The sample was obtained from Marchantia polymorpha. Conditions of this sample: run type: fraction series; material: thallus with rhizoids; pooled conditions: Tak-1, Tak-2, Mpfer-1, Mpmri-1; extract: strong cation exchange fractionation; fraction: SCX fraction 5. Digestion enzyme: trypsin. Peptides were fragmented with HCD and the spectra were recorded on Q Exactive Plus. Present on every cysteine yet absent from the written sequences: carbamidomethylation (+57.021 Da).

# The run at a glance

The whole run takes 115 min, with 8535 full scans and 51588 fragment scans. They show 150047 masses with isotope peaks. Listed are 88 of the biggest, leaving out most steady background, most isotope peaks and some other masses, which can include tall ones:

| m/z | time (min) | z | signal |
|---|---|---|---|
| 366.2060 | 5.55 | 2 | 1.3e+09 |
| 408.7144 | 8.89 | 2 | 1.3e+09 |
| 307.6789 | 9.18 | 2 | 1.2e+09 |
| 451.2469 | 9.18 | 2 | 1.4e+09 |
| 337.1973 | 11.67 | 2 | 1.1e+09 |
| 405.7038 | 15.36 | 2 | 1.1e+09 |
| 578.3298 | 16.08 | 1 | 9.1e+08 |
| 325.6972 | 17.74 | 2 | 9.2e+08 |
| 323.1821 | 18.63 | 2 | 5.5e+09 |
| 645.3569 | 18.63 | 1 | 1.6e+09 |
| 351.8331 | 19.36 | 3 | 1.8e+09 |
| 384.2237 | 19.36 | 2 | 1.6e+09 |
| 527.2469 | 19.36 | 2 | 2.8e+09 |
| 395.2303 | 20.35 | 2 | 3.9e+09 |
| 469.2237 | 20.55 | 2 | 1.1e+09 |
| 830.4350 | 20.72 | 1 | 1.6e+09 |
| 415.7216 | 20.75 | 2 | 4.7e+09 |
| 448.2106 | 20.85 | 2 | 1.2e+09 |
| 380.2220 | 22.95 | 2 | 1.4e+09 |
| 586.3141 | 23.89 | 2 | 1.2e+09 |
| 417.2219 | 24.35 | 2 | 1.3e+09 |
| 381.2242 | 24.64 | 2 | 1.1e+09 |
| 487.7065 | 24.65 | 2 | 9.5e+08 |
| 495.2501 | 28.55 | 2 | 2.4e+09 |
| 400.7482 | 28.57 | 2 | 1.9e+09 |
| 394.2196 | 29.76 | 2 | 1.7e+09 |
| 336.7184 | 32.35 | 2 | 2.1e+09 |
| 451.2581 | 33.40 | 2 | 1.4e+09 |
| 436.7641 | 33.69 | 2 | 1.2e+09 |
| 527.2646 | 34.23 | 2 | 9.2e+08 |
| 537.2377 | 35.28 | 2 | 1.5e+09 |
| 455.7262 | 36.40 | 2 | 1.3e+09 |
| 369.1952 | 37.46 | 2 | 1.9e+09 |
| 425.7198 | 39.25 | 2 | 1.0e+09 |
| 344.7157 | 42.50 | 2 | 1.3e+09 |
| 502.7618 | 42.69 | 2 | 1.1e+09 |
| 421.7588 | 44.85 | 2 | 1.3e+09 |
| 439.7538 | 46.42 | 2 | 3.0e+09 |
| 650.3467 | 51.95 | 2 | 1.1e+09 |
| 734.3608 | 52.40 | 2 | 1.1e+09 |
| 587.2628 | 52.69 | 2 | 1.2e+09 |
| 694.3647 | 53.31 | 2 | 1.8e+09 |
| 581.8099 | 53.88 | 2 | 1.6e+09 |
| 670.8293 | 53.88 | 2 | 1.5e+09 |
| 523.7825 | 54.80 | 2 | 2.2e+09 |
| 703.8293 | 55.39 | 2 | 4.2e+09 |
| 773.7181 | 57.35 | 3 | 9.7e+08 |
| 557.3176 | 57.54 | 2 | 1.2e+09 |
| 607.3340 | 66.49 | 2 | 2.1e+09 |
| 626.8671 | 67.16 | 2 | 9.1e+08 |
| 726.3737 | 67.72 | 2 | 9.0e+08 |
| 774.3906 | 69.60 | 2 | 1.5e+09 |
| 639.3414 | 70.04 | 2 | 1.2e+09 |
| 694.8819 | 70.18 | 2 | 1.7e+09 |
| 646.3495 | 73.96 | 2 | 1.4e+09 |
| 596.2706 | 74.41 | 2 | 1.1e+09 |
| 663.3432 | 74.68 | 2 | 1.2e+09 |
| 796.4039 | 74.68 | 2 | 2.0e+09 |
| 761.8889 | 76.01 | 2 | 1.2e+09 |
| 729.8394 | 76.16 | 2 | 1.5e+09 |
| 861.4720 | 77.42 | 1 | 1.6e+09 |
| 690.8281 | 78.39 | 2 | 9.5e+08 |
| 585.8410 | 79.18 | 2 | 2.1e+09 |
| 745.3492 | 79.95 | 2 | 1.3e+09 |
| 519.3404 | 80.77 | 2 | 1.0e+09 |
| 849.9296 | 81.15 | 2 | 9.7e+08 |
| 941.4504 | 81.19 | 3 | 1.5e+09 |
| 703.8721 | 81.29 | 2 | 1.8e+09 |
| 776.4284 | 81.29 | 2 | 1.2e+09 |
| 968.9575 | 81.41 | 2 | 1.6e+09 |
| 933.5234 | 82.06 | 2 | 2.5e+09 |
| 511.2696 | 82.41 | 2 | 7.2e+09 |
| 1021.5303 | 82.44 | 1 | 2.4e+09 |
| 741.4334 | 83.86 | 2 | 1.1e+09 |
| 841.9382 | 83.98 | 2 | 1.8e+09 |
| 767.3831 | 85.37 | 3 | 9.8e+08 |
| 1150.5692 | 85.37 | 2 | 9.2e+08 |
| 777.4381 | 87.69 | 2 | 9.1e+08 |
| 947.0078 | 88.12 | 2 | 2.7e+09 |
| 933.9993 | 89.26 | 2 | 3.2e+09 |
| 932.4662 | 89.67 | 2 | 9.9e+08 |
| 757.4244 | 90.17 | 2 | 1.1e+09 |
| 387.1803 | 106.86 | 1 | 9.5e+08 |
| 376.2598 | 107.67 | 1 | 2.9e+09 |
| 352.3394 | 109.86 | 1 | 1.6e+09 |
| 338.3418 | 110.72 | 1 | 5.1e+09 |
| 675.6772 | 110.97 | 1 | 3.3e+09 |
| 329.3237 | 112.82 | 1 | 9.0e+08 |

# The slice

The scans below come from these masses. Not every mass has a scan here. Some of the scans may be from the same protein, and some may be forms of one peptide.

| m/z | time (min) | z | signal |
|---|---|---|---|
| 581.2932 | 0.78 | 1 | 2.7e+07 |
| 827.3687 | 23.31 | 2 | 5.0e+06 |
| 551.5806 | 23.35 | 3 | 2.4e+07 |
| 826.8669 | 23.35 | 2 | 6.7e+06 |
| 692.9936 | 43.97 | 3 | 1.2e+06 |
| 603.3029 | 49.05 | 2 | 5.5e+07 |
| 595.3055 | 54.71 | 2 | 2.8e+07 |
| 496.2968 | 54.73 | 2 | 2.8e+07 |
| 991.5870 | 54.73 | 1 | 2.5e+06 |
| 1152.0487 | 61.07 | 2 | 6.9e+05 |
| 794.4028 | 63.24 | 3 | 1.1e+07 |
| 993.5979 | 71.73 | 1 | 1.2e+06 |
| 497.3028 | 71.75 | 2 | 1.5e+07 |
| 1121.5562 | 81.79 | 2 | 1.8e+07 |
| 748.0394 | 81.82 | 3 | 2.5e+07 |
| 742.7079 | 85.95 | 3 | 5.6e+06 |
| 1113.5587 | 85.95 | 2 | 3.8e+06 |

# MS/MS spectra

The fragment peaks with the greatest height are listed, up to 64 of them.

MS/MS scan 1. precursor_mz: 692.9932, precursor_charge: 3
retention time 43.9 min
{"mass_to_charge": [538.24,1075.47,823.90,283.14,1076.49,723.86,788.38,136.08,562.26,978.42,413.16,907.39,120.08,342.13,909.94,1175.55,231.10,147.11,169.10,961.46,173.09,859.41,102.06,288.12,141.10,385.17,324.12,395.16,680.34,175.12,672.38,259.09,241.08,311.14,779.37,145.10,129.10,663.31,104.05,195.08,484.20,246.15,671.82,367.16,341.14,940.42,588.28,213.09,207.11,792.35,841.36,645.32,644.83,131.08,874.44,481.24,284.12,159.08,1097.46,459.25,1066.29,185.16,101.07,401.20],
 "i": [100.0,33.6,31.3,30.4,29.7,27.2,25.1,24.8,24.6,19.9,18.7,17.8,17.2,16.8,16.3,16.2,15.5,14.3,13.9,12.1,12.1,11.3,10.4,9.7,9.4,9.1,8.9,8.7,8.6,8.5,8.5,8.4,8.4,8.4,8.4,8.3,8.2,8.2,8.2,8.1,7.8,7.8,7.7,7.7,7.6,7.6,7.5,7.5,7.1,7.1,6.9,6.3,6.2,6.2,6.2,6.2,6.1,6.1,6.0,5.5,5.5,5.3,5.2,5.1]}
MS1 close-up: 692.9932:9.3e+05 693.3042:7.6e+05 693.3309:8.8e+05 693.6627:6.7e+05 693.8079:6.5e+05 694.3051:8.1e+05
Annotation: 147.11 (y1), 459.25 (y4), 672.38 (y6), 874.44 (y8), 961.46 (y9), 481.24 (y9++), 1076.49 (y10), 1175.55 (y11), 588.28 (y11++), 644.83 (y12++), 680.34 (y13++), 723.86 (y14++), 788.38 (y15++), 823.90 (y16++), 859.41 (y17++), 909.94 (y18++), 259.09 (b2), 129.10 (y1-H2O), 173.09 (y3-NH3++), 779.37 (y15-H2O++), 241.08 (b2-H2O), 342.13 (b3-H2O), 413.16 (b4-H2O), 484.20 (b5-H2O), 102.06 (a1), 231.10 (a2), 131.08 (int(SA-CO)), 159.08 (int(SA)), 288.12 (int(AES)), 401.20 (int(ESAL)), 101.07 (Q immonium)
First choice: EETAAESALVDSSDGRPSQK
Conf.: 99%
Other possibilities: nothing close
Source protein: Polyglutamine-binding protein 1 (AXG93_1130s1370, A0A176VG57)

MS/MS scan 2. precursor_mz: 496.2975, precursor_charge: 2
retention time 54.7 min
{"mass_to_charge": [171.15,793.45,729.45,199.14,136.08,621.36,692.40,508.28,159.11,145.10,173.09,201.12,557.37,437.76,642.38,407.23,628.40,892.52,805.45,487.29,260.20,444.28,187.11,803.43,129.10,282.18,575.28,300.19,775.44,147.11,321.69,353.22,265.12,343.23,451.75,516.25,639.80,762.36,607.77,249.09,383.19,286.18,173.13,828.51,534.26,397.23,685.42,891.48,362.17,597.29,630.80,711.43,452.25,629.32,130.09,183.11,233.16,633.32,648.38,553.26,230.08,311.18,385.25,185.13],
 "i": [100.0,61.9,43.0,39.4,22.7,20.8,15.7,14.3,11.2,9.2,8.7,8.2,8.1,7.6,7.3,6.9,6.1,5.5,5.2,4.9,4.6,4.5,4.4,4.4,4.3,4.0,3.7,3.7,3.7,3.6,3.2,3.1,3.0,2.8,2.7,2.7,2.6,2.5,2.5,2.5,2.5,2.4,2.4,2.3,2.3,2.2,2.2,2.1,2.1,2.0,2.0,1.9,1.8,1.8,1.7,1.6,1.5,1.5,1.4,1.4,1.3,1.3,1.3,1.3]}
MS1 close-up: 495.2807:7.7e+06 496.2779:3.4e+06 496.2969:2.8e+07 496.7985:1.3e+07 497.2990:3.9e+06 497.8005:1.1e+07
Annotation: 147.11 (y1), 260.20 (y2), 407.23 (y3), 508.28 (y4), 621.36 (y5), 311.18 (y5++), 692.40 (y6), 793.45 (y7), 397.23 (y7++), 892.52 (y8), 199.14 (b2), 300.19 (b3), 129.10 (y1-H2O), 130.09 (y1-NH3), 343.23 (y3-CH4SO), 444.28 (y4-CH4SO), 557.37 (y5-CH4SO), 628.40 (y6-CH4SO), 729.45 (y7-CH4SO), 775.44 (y7-H2O), 828.51 (y8-CH4SO), 437.76 (y8-H2O++), 282.18 (b3-H2O), 353.22 (b4-H2O), 171.15 (a2), 487.29 (precursor-H2O++), 145.10 (int(TA-CO)), 173.09 (int(TA)), 173.13 (int(VT-CO)), 183.11 (int(VT-H2O)), 185.13 (int(AL)), 201.12 (int(VT)), 249.09 (int(TM[Oxidation])), 286.18 (int(TAL)), 362.17 (int(LTM[Oxidation])), 385.25 (int(VTAL))
First choice: VVTALTM[Oxidation]LK
Conf.: 99%
Other possibilities: nothing close
Source protein: Proteasome subunit beta (AXG93_4773s1480, A0A176WJY4)

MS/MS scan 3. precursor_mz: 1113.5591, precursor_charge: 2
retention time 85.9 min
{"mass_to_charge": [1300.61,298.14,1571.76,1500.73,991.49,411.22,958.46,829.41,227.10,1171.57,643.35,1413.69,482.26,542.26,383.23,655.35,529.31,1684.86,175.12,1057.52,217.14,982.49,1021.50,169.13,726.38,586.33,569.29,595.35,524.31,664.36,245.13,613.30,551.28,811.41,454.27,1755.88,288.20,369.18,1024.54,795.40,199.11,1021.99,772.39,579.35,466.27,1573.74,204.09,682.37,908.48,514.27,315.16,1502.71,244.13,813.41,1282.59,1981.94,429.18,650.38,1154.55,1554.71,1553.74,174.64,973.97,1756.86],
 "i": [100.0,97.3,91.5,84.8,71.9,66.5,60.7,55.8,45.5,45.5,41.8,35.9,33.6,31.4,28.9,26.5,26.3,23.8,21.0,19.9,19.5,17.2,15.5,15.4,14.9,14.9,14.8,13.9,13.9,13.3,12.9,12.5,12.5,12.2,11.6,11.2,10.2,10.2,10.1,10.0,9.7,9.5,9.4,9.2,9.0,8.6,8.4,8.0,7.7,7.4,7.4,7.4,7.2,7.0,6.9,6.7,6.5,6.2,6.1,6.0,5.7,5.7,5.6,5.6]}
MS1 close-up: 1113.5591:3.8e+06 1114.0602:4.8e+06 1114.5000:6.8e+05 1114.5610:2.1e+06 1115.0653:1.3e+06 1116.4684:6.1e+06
Annotation: 175.12 (y1), 288.20 (y2), 529.31 (y5), 586.33 (y6), 643.35 (y7), 772.39 (y8), 829.41 (y9), 958.46 (y10), 1057.52 (y11), 1171.57 (y12), 1300.61 (y13), 1413.69 (y14), 1500.73 (y15), 1571.76 (y16), 1684.86 (y17), 1755.88 (y18), 991.49 (y20++), 245.13 (b2), 542.26 (b5), 655.35 (b6), 726.38 (b7), 1154.55 (y12-NH3), 1282.59 (y13-H2O), 982.49 (y20-H2O++), 795.40 (b8-H2O), 217.14 (a2), 514.27 (a5), 199.11 (int(PE-CO)), 227.10 (int(PE)), 298.14 (int(PEA)), 411.22 (int(PEAI)), 429.18 (int(MPEA)), 482.26 (int(PEAIA)), 569.29 (int(PEAIAS))
First choice: LMPEAIASIENVEGEGGPGSLR
Conf.: 99%
Other possibilities: nothing close
Source protein: Bet v I/Major latex protein domain-containing protein (AXG93_4776s1200, A0A176VV36)

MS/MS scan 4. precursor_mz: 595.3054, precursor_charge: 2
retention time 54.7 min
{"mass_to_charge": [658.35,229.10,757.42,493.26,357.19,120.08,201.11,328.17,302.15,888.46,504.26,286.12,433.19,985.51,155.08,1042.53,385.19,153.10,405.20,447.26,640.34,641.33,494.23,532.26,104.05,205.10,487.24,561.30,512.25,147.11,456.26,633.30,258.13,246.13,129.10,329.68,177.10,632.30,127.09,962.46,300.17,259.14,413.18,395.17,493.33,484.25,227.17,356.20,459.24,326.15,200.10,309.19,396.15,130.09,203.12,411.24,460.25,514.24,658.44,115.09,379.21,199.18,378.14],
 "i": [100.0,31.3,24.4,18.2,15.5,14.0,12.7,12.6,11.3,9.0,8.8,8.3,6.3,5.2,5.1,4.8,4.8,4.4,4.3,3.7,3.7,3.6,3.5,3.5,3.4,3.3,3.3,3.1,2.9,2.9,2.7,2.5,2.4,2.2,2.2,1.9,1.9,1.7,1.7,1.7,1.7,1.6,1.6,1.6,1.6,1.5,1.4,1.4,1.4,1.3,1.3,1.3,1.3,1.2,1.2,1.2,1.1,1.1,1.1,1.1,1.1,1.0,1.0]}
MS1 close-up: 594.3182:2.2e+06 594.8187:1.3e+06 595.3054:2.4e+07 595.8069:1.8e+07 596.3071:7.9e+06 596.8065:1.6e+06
Annotation: 147.11 (y1), 447.26 (y5), 561.30 (y6), 658.35 (y7), 329.68 (y7++), 757.42 (y8), 379.21 (y8++), 888.46 (y9), 985.51 (y10), 493.26 (y10++), 1042.53 (y11), 205.10 (b2), 302.15 (b3), 433.19 (b4), 532.26 (b5), 129.10 (y1-H2O), 130.09 (y1-NH3), 640.34 (y7-H2O), 641.33 (y7-NH3), 484.25 (y10-H2O++), 514.24 (b5-H2O), 177.10 (a2), 405.20 (a4), 504.26 (a5), 127.09 (int(GP-CO)), 155.08 (int(GP)), 201.11 (int(PM-CO)), 229.10 (int(PM)), 286.12 (int(GPM)), 326.15 (int(PNGG)), 328.17 (int(PMV)), 385.19 (int(GPMV)), 413.18 (int(PNGGS)), 512.25 (int(PNGGSV)), 104.05 (M immonium), 120.08 (F immonium)
First choice: FGPMVPNGGSVK
Conf.: 99%
Other possibilities: nothing close
Source protein: Bet v I/Major latex protein domain-containing protein (AXG93_4776s1200, A0A176VV36)

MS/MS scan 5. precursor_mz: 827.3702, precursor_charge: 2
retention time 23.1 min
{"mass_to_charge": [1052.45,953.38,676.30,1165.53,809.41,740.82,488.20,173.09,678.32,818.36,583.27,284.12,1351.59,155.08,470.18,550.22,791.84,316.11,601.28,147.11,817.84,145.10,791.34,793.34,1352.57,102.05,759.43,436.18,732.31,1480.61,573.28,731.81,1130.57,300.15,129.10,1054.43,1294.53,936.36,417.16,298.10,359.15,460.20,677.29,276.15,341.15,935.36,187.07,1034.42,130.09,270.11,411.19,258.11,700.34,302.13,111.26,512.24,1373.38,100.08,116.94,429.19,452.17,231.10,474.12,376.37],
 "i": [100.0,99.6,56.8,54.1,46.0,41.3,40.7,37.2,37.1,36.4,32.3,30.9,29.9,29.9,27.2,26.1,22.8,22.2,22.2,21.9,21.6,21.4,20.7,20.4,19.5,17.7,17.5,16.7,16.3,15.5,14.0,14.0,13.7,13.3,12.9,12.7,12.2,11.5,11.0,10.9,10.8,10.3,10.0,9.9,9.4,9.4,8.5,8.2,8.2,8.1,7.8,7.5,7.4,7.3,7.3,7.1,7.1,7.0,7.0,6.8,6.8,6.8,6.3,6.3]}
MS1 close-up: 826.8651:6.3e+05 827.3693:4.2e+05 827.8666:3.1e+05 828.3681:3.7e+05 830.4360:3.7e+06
Annotation: 147.11 (y1), 276.15 (y2), 436.18 (y3), 550.22 (y4), 678.32 (y5), 793.34 (y6), 953.38 (y7), 1052.45 (y8), 1165.53 (y9), 583.27 (y9++), 1351.59 (y11), 676.30 (y11++), 1480.61 (y12), 740.82 (y12++), 791.34 (y13++), 173.09 (b2), 302.13 (b3), 359.15 (b4), 488.20 (b5), 601.28 (b6), 700.34 (b7), 129.10 (y1-H2O), 130.09 (y1-NH3), 935.36 (y7-H2O), 936.36 (y7-NH3), 1034.42 (y8-H2O), 731.81 (y12-H2O++), 732.31 (y12-NH3++), 155.08 (b2-H2O), 284.12 (b3-H2O), 341.15 (b4-H2O), 470.18 (b5-H2O), 145.10 (a2), 460.20 (a5), 573.28 (a6), 817.84 (precursor-H2O++), 818.36 (precursor-NH3++), 187.07 (int(EG)), 231.10 (int(TE)), 298.10 (int(EGE-H2O)), 300.15 (int(GEI)), 316.11 (int(EGE)), 417.16 (int(TEGE)), 429.19 (int(EGEI)), 102.05 (E immonium), 791.84 (y13++ M+1)
First choice: ATEGEIVCDKNCEK isolated at M+1
Conf.: 99%
Other possibilities: nothing close
Source protein: Proteasome subunit beta (AXG93_4773s1480, A0A176WJY4)

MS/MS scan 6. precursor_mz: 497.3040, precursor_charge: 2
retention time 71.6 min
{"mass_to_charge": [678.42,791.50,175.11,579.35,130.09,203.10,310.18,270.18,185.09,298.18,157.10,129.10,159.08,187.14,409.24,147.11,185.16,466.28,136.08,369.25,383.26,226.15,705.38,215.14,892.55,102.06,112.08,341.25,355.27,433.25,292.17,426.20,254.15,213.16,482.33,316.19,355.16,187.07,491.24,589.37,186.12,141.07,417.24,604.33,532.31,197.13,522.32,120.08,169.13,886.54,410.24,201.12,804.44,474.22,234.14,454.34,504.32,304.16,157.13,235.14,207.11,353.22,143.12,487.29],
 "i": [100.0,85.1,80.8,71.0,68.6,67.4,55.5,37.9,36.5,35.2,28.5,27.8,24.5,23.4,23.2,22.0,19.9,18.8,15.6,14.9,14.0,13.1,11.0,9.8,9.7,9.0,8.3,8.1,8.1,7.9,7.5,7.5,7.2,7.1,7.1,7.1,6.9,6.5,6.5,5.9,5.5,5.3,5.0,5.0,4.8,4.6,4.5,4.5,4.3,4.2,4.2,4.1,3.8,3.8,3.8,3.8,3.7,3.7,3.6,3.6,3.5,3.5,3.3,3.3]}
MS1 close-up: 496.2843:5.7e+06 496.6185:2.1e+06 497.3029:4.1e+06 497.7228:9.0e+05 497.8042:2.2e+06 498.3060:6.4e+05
Annotation: 147.11 (y1), 310.18 (y2), 409.24 (y3), 522.32 (y4), 579.35 (y5), 678.42 (y6), 791.50 (y7), 892.55 (y8), 203.10 (b2), 316.19 (b3), 129.10 (y1-H2O), 130.09 (y1-NH3), 292.17 (y2-H2O), 504.32 (y4-H2O), 185.09 (b2-H2O), 298.18 (b3-H2O), 175.11 (a2), 157.10 (int(VG)), 185.16 (int(IV-CO)), 187.14 (int(TI-CO)), 197.13 (int(TI-H2O)), 213.16 (int(IV)), 215.14 (int(TI)), 270.18 (int(IVG)), 369.25 (int(VGLV)), 383.26 (int(IVGL)), 433.25 (int(GLVY)), 136.08 (Y immonium)
First choice: TTIVGLVYK
Conf.: 99%
Other possibilities: nothing close
Source protein: Proteasome subunit beta (AXG93_4773s1480, A0A176WJY4)

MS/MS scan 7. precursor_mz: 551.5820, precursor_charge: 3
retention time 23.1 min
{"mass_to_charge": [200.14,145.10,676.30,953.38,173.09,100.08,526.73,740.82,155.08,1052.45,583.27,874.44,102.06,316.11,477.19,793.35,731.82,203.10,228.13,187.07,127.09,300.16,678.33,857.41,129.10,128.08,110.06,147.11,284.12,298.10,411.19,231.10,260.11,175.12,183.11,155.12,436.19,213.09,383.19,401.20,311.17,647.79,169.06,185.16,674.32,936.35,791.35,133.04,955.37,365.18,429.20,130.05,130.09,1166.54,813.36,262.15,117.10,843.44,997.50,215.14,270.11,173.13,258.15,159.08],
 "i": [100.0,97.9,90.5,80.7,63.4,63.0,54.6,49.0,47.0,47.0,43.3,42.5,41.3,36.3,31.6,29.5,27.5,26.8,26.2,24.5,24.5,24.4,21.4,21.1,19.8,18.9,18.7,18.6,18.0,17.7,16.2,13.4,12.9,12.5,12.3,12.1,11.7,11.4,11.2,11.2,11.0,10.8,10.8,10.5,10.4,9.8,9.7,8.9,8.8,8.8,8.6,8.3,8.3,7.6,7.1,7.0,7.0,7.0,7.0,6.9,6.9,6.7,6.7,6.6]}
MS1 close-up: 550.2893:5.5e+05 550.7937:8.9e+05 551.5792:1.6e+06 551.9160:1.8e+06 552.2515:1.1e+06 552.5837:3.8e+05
Annotation: 147.11 (y1), 436.19 (y3), 678.33 (y5), 793.35 (y6), 953.38 (y7), 477.19 (y7++), 1052.45 (y8), 526.73 (y8++), 583.27 (y9++), 647.79 (y10++), 676.30 (y11++), 740.82 (y12++), 791.35 (y13++), 173.09 (b2), 129.10 (y1-H2O), 130.09 (y1-NH3), 258.15 (y2-H2O), 936.35 (y7-NH3), 731.82 (y12-H2O++), 155.08 (b2-H2O), 284.12 (b3-H2O), 145.10 (a2), 159.08 (int(EG-CO)), 169.06 (int(EG-H2O)), 187.07 (int(EG)), 203.10 (int(TE-CO)), 213.09 (int(TE-H2O)), 231.10 (int(TE)), 260.11 (int(VC)), 298.10 (int(EGE-H2O)), 300.16 (int(GEI)), 316.11 (int(EGE)), 429.20 (int(EGEI)), 102.06 (E immonium), 133.04 (C(cam) immonium)
First choice: ATEGEIVCDKNCEK
Conf.: 99%
Other possibilities: nothing close
Source protein: Proteasome subunit beta (AXG93_4773s1480, A0A176WJY4)

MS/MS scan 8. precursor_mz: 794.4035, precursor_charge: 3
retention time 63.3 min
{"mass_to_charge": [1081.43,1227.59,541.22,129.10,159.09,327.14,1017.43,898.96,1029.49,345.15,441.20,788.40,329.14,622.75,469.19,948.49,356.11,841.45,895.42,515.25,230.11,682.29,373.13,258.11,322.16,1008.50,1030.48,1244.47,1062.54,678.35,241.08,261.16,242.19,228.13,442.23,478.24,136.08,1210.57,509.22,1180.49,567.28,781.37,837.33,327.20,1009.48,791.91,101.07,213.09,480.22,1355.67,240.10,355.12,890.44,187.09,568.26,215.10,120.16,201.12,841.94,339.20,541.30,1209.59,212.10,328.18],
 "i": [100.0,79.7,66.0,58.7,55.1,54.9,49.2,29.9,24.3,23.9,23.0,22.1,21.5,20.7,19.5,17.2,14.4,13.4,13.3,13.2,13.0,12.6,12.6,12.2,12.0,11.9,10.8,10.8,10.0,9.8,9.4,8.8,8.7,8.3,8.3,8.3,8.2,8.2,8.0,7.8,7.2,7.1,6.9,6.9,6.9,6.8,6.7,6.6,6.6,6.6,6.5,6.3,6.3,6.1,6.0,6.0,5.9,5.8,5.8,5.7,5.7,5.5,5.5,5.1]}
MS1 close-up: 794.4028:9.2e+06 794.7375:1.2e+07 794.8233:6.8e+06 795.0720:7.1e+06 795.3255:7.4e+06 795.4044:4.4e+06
Annotation: 261.16 (y2), 1029.49 (y9), 515.25 (y9++), 1227.59 (y11), 678.35 (y12++), 791.91 (y14++), 841.45 (y15++), 898.96 (y16++), 948.49 (y17++), 1062.54 (y19++), 258.11 (b2), 373.13 (b3), 129.10 (y1-H2O), 1209.59 (y11-H2O), 1210.57 (y11-NH3), 890.44 (y16-NH3++), 240.10 (b2-H2O), 241.08 (b2-NH3), 355.12 (b3-H2O), 356.11 (b3-NH3), 469.19 (b4-NH3), 567.28 (b5-H2O), 568.26 (b5-NH3), 781.37 (b7-H2O), 895.42 (b8-H2O), 1008.50 (b9-H2O), 1009.48 (b9-NH3), 101.07 (a1), 230.11 (a2), 788.40 (precursor-H2O+++), 327.20 (int(VNL)), 328.18 (int(DLV)), 329.14 (int(DVN)), 442.23 (int(DVNL))
First choice: QEDLVDVNLKPTPNATQEQNK
Conf.: 99%
Other possibilities: nothing close
Source protein: Uncharacterized protein (AXG93_2587s1500, A0A176WSD7)

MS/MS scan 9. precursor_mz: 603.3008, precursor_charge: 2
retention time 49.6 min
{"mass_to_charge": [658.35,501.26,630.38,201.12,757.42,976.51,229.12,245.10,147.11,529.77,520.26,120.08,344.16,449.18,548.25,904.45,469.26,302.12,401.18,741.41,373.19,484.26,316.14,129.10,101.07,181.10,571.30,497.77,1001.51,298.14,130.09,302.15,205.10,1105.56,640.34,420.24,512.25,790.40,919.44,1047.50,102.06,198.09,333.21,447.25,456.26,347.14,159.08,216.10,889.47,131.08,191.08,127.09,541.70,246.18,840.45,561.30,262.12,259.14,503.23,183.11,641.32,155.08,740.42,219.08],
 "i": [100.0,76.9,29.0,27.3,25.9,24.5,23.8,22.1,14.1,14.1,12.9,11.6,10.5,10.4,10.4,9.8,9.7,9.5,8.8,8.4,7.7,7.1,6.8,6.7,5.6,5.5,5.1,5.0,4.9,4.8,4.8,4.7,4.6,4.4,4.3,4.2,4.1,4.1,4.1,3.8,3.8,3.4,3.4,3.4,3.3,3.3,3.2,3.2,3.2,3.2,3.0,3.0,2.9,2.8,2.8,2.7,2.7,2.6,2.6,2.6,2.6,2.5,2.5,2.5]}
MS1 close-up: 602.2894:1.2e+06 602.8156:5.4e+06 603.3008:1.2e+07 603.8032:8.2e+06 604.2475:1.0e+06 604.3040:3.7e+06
Relative to scan 4, this peptide measures about 15.99 Da heavier. The peaks in common include that scan's b2, b3, y1, y5, y6, y7 and y8. Shifted by that mass, divided by the ion's charge: scan 4's b4 to 449.18, b5 to 548.25, y9 to 904.45, y10 to 1001.51, y10++ to 501.26.
Annotation: 147.11 (y1), 246.18 (y2), 333.21 (y3), 447.25 (y5), 561.30 (y6), 658.35 (y7), 757.42 (y8), 904.45 (y9), 1001.51 (y10), 501.26 (y10++), 529.77 (y11++), 205.10 (b2), 302.15 (b3), 449.18 (b4), 548.25 (b5), 129.10 (y1-H2O), 130.09 (y1-NH3), 640.34 (y7-H2O), 641.32 (y7-NH3), 840.45 (y9-CH4SO), 469.26 (y10-CH4SO++), 497.77 (y11-CH4SO++), 484.26 (b5-CH4SO), 520.26 (a5), 571.30 (precursor-CH4SO++), 127.09 (int(GP-CO)), 155.08 (int(GP)), 245.10 (int(PM[Oxidation])), 302.12 (int(GPM[Oxidation])), 344.16 (int(PM[Oxidation]V)), 401.18 (int(GPM[Oxidation]V)), 512.25 (int(PNGGSV)), 120.08 (F immonium)
First choice: FGPM[Oxidation]VPNGGSVK
Conf.: 99%
Other possibilities: nothing close
Source protein: Bet v I/Major latex protein domain-containing protein (AXG93_4776s1200, A0A176VV36)

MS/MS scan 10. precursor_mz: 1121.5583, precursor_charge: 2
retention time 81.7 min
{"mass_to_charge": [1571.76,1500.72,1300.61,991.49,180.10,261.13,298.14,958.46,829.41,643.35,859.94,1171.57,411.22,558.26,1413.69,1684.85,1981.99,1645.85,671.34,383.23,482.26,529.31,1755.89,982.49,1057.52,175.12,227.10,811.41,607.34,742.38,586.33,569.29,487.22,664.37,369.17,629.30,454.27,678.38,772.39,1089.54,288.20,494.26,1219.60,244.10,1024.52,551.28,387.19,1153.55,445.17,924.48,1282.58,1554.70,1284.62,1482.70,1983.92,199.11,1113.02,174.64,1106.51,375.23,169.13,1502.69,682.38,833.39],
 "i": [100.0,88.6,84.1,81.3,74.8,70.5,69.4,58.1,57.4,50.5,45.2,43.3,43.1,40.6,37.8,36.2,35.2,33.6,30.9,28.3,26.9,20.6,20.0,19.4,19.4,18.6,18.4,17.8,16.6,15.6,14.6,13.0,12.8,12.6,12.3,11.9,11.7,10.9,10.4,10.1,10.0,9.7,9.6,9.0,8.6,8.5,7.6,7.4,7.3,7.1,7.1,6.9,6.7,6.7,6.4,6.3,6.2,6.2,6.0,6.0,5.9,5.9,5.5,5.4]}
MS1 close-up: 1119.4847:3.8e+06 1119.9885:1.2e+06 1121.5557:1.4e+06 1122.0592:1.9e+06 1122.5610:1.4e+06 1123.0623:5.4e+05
Against scan 3, this peptide measures about 16.00 Da heavier. Recurring here: that scan's y11, y12, y13, y15, y16, y17, y18 and y20++. Moved by the same mass: scan 3's b2 to 261.13, b5 to 558.26, b6 to 671.34, b7 to 742.38.
Annotation: 175.12 (y1), 288.20 (y2), 375.23 (y3), 529.31 (y5), 586.33 (y6), 643.35 (y7), 772.39 (y8), 958.46 (y10), 1057.52 (y11), 1171.57 (y12), 1300.61 (y13), 1500.72 (y15), 1571.76 (y16), 1684.85 (y17), 1755.89 (y18), 1981.99 (y20), 991.49 (y20++), 261.13 (b2), 487.22 (b4), 558.26 (b5), 671.34 (b6), 742.38 (b7), 829.41 (b8), 1413.69 (b13), 1153.55 (y12-H2O), 982.49 (y20-H2O++), 494.26 (b5-CH4SO), 607.34 (b6-CH4SO), 678.38 (b7-CH4SO), 811.41 (b8-H2O), 924.48 (b9-H2O), 199.11 (int(PE-CO)), 227.10 (int(PE)), 298.14 (int(PEA)), 411.22 (int(PEAI)), 445.17 (int(M[Oxidation]PEA)), 482.26 (int(PEAIA)), 569.29 (int(PEAIAS))
First choice: LM[Oxidation]PEAIASIENVEGEGGPGSLR
Conf.: 99%
Other possibilities: nothing close
Source protein: Bet v I/Major latex protein domain-containing protein (AXG93_4776s1200, A0A176VV36)

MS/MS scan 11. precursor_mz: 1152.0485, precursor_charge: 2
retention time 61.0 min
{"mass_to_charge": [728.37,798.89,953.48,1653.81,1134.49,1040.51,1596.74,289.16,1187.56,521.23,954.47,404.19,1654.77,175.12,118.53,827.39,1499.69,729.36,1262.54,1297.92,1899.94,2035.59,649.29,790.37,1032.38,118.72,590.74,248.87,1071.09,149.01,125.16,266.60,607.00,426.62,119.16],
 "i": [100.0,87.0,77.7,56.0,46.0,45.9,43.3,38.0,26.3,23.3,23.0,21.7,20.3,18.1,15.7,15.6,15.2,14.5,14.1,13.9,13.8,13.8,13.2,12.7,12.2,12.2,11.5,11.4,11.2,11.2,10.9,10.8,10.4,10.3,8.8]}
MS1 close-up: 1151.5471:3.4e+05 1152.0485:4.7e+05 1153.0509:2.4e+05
Annotation: 175.12 (y1), 289.16 (y2), 404.19 (y3), 728.37 (y6), 953.48 (y8), 1040.51 (y9), 1187.56 (y10), 1499.69 (y13), 1596.74 (y14), 798.89 (y14++), 1653.81 (y15), 827.39 (y15++), 521.23 (b5), 649.29 (b6), 790.37 (y14-NH3++), 1654.77 (b16-NH3)
First choice: FSSQAQGPPSQFSPQPQVDNR isolated at M+1
Conf.: 99%
Other possibilities: nothing close
Source protein: Polyglutamine-binding protein 1 (AXG93_1130s1370, A0A176VG57)

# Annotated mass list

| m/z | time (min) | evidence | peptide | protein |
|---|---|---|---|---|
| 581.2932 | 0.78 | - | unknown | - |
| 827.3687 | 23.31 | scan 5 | ATEGEIVCDKNCEK isolated at M+1 | Proteasome subunit beta (A0A176WJY4) |
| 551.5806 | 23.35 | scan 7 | ATEGEIVCDKNCEK | Proteasome subunit beta (A0A176WJY4) |
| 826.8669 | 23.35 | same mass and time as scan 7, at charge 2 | ATEGEIVCDKNCEK | Proteasome subunit beta (A0A176WJY4) |
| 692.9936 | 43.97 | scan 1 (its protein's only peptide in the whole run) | EETAAESALVDSSDGRPSQK | Polyglutamine-binding protein 1 (A0A176VG57) (rests on one peptide) |
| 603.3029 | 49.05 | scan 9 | FGPM[Oxidation]VPNGGSVK | Bet v I/Major latex protein domain-containing protein (A0A176VV36) |
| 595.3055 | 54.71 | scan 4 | FGPMVPNGGSVK | Bet v I/Major latex protein domain-containing protein (A0A176VV36) |
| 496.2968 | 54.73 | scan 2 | VVTALTM[Oxidation]LK | Proteasome subunit beta (A0A176WJY4) |
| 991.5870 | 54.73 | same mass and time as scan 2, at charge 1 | VVTALTM[Oxidation]LK | Proteasome subunit beta (A0A176WJY4) |
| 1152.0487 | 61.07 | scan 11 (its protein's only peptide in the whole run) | FSSQAQGPPSQFSPQPQVDNR isolated at M+1 | Polyglutamine-binding protein 1 (A0A176VG57) (rests on one peptide) |
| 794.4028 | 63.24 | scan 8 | QEDLVDVNLKPTPNATQEQNK | Uncharacterized protein (A0A176WSD7) |
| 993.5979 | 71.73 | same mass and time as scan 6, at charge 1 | TTIVGLVYK | Proteasome subunit beta (A0A176WJY4) |
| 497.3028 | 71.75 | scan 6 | TTIVGLVYK | Proteasome subunit beta (A0A176WJY4) |
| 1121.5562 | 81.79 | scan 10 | LM[Oxidation]PEAIASIENVEGEGGPGSLR | Bet v I/Major latex protein domain-containing protein (A0A176VV36) |
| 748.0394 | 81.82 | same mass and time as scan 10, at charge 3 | LM[Oxidation]PEAIASIENVEGEGGPGSLR | Bet v I/Major latex protein domain-containing protein (A0A176VV36) |
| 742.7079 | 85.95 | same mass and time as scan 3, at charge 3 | LMPEAIASIENVEGEGGPGSLR | Bet v I/Major latex protein domain-containing protein (A0A176VV36) |
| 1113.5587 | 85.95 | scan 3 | LMPEAIASIENVEGEGGPGSLR | Bet v I/Major latex protein domain-containing protein (A0A176VV36) |

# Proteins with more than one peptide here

- Scans 1 and 11: 2 peptides of Polyglutamine-binding protein 1 (AXG93_1130s1370, A0A176VG57). These scans cover residues 323-343 and 830-849 of its 1161 residues.
- Scans 2, 5, 6 and 7: 3 peptides of Proteasome subunit beta (AXG93_4773s1480, A0A176WJY4). These scans cover residues 40-48, 59-72 and 115-123 of its 275 residues.
- Scans 3, 4, 9 and 10: 2 peptides of Bet v I/Major latex protein domain-containing protein (AXG93_4776s1200, A0A176VV36). These scans cover residues 31-52 and 56-67 of its 154 residues.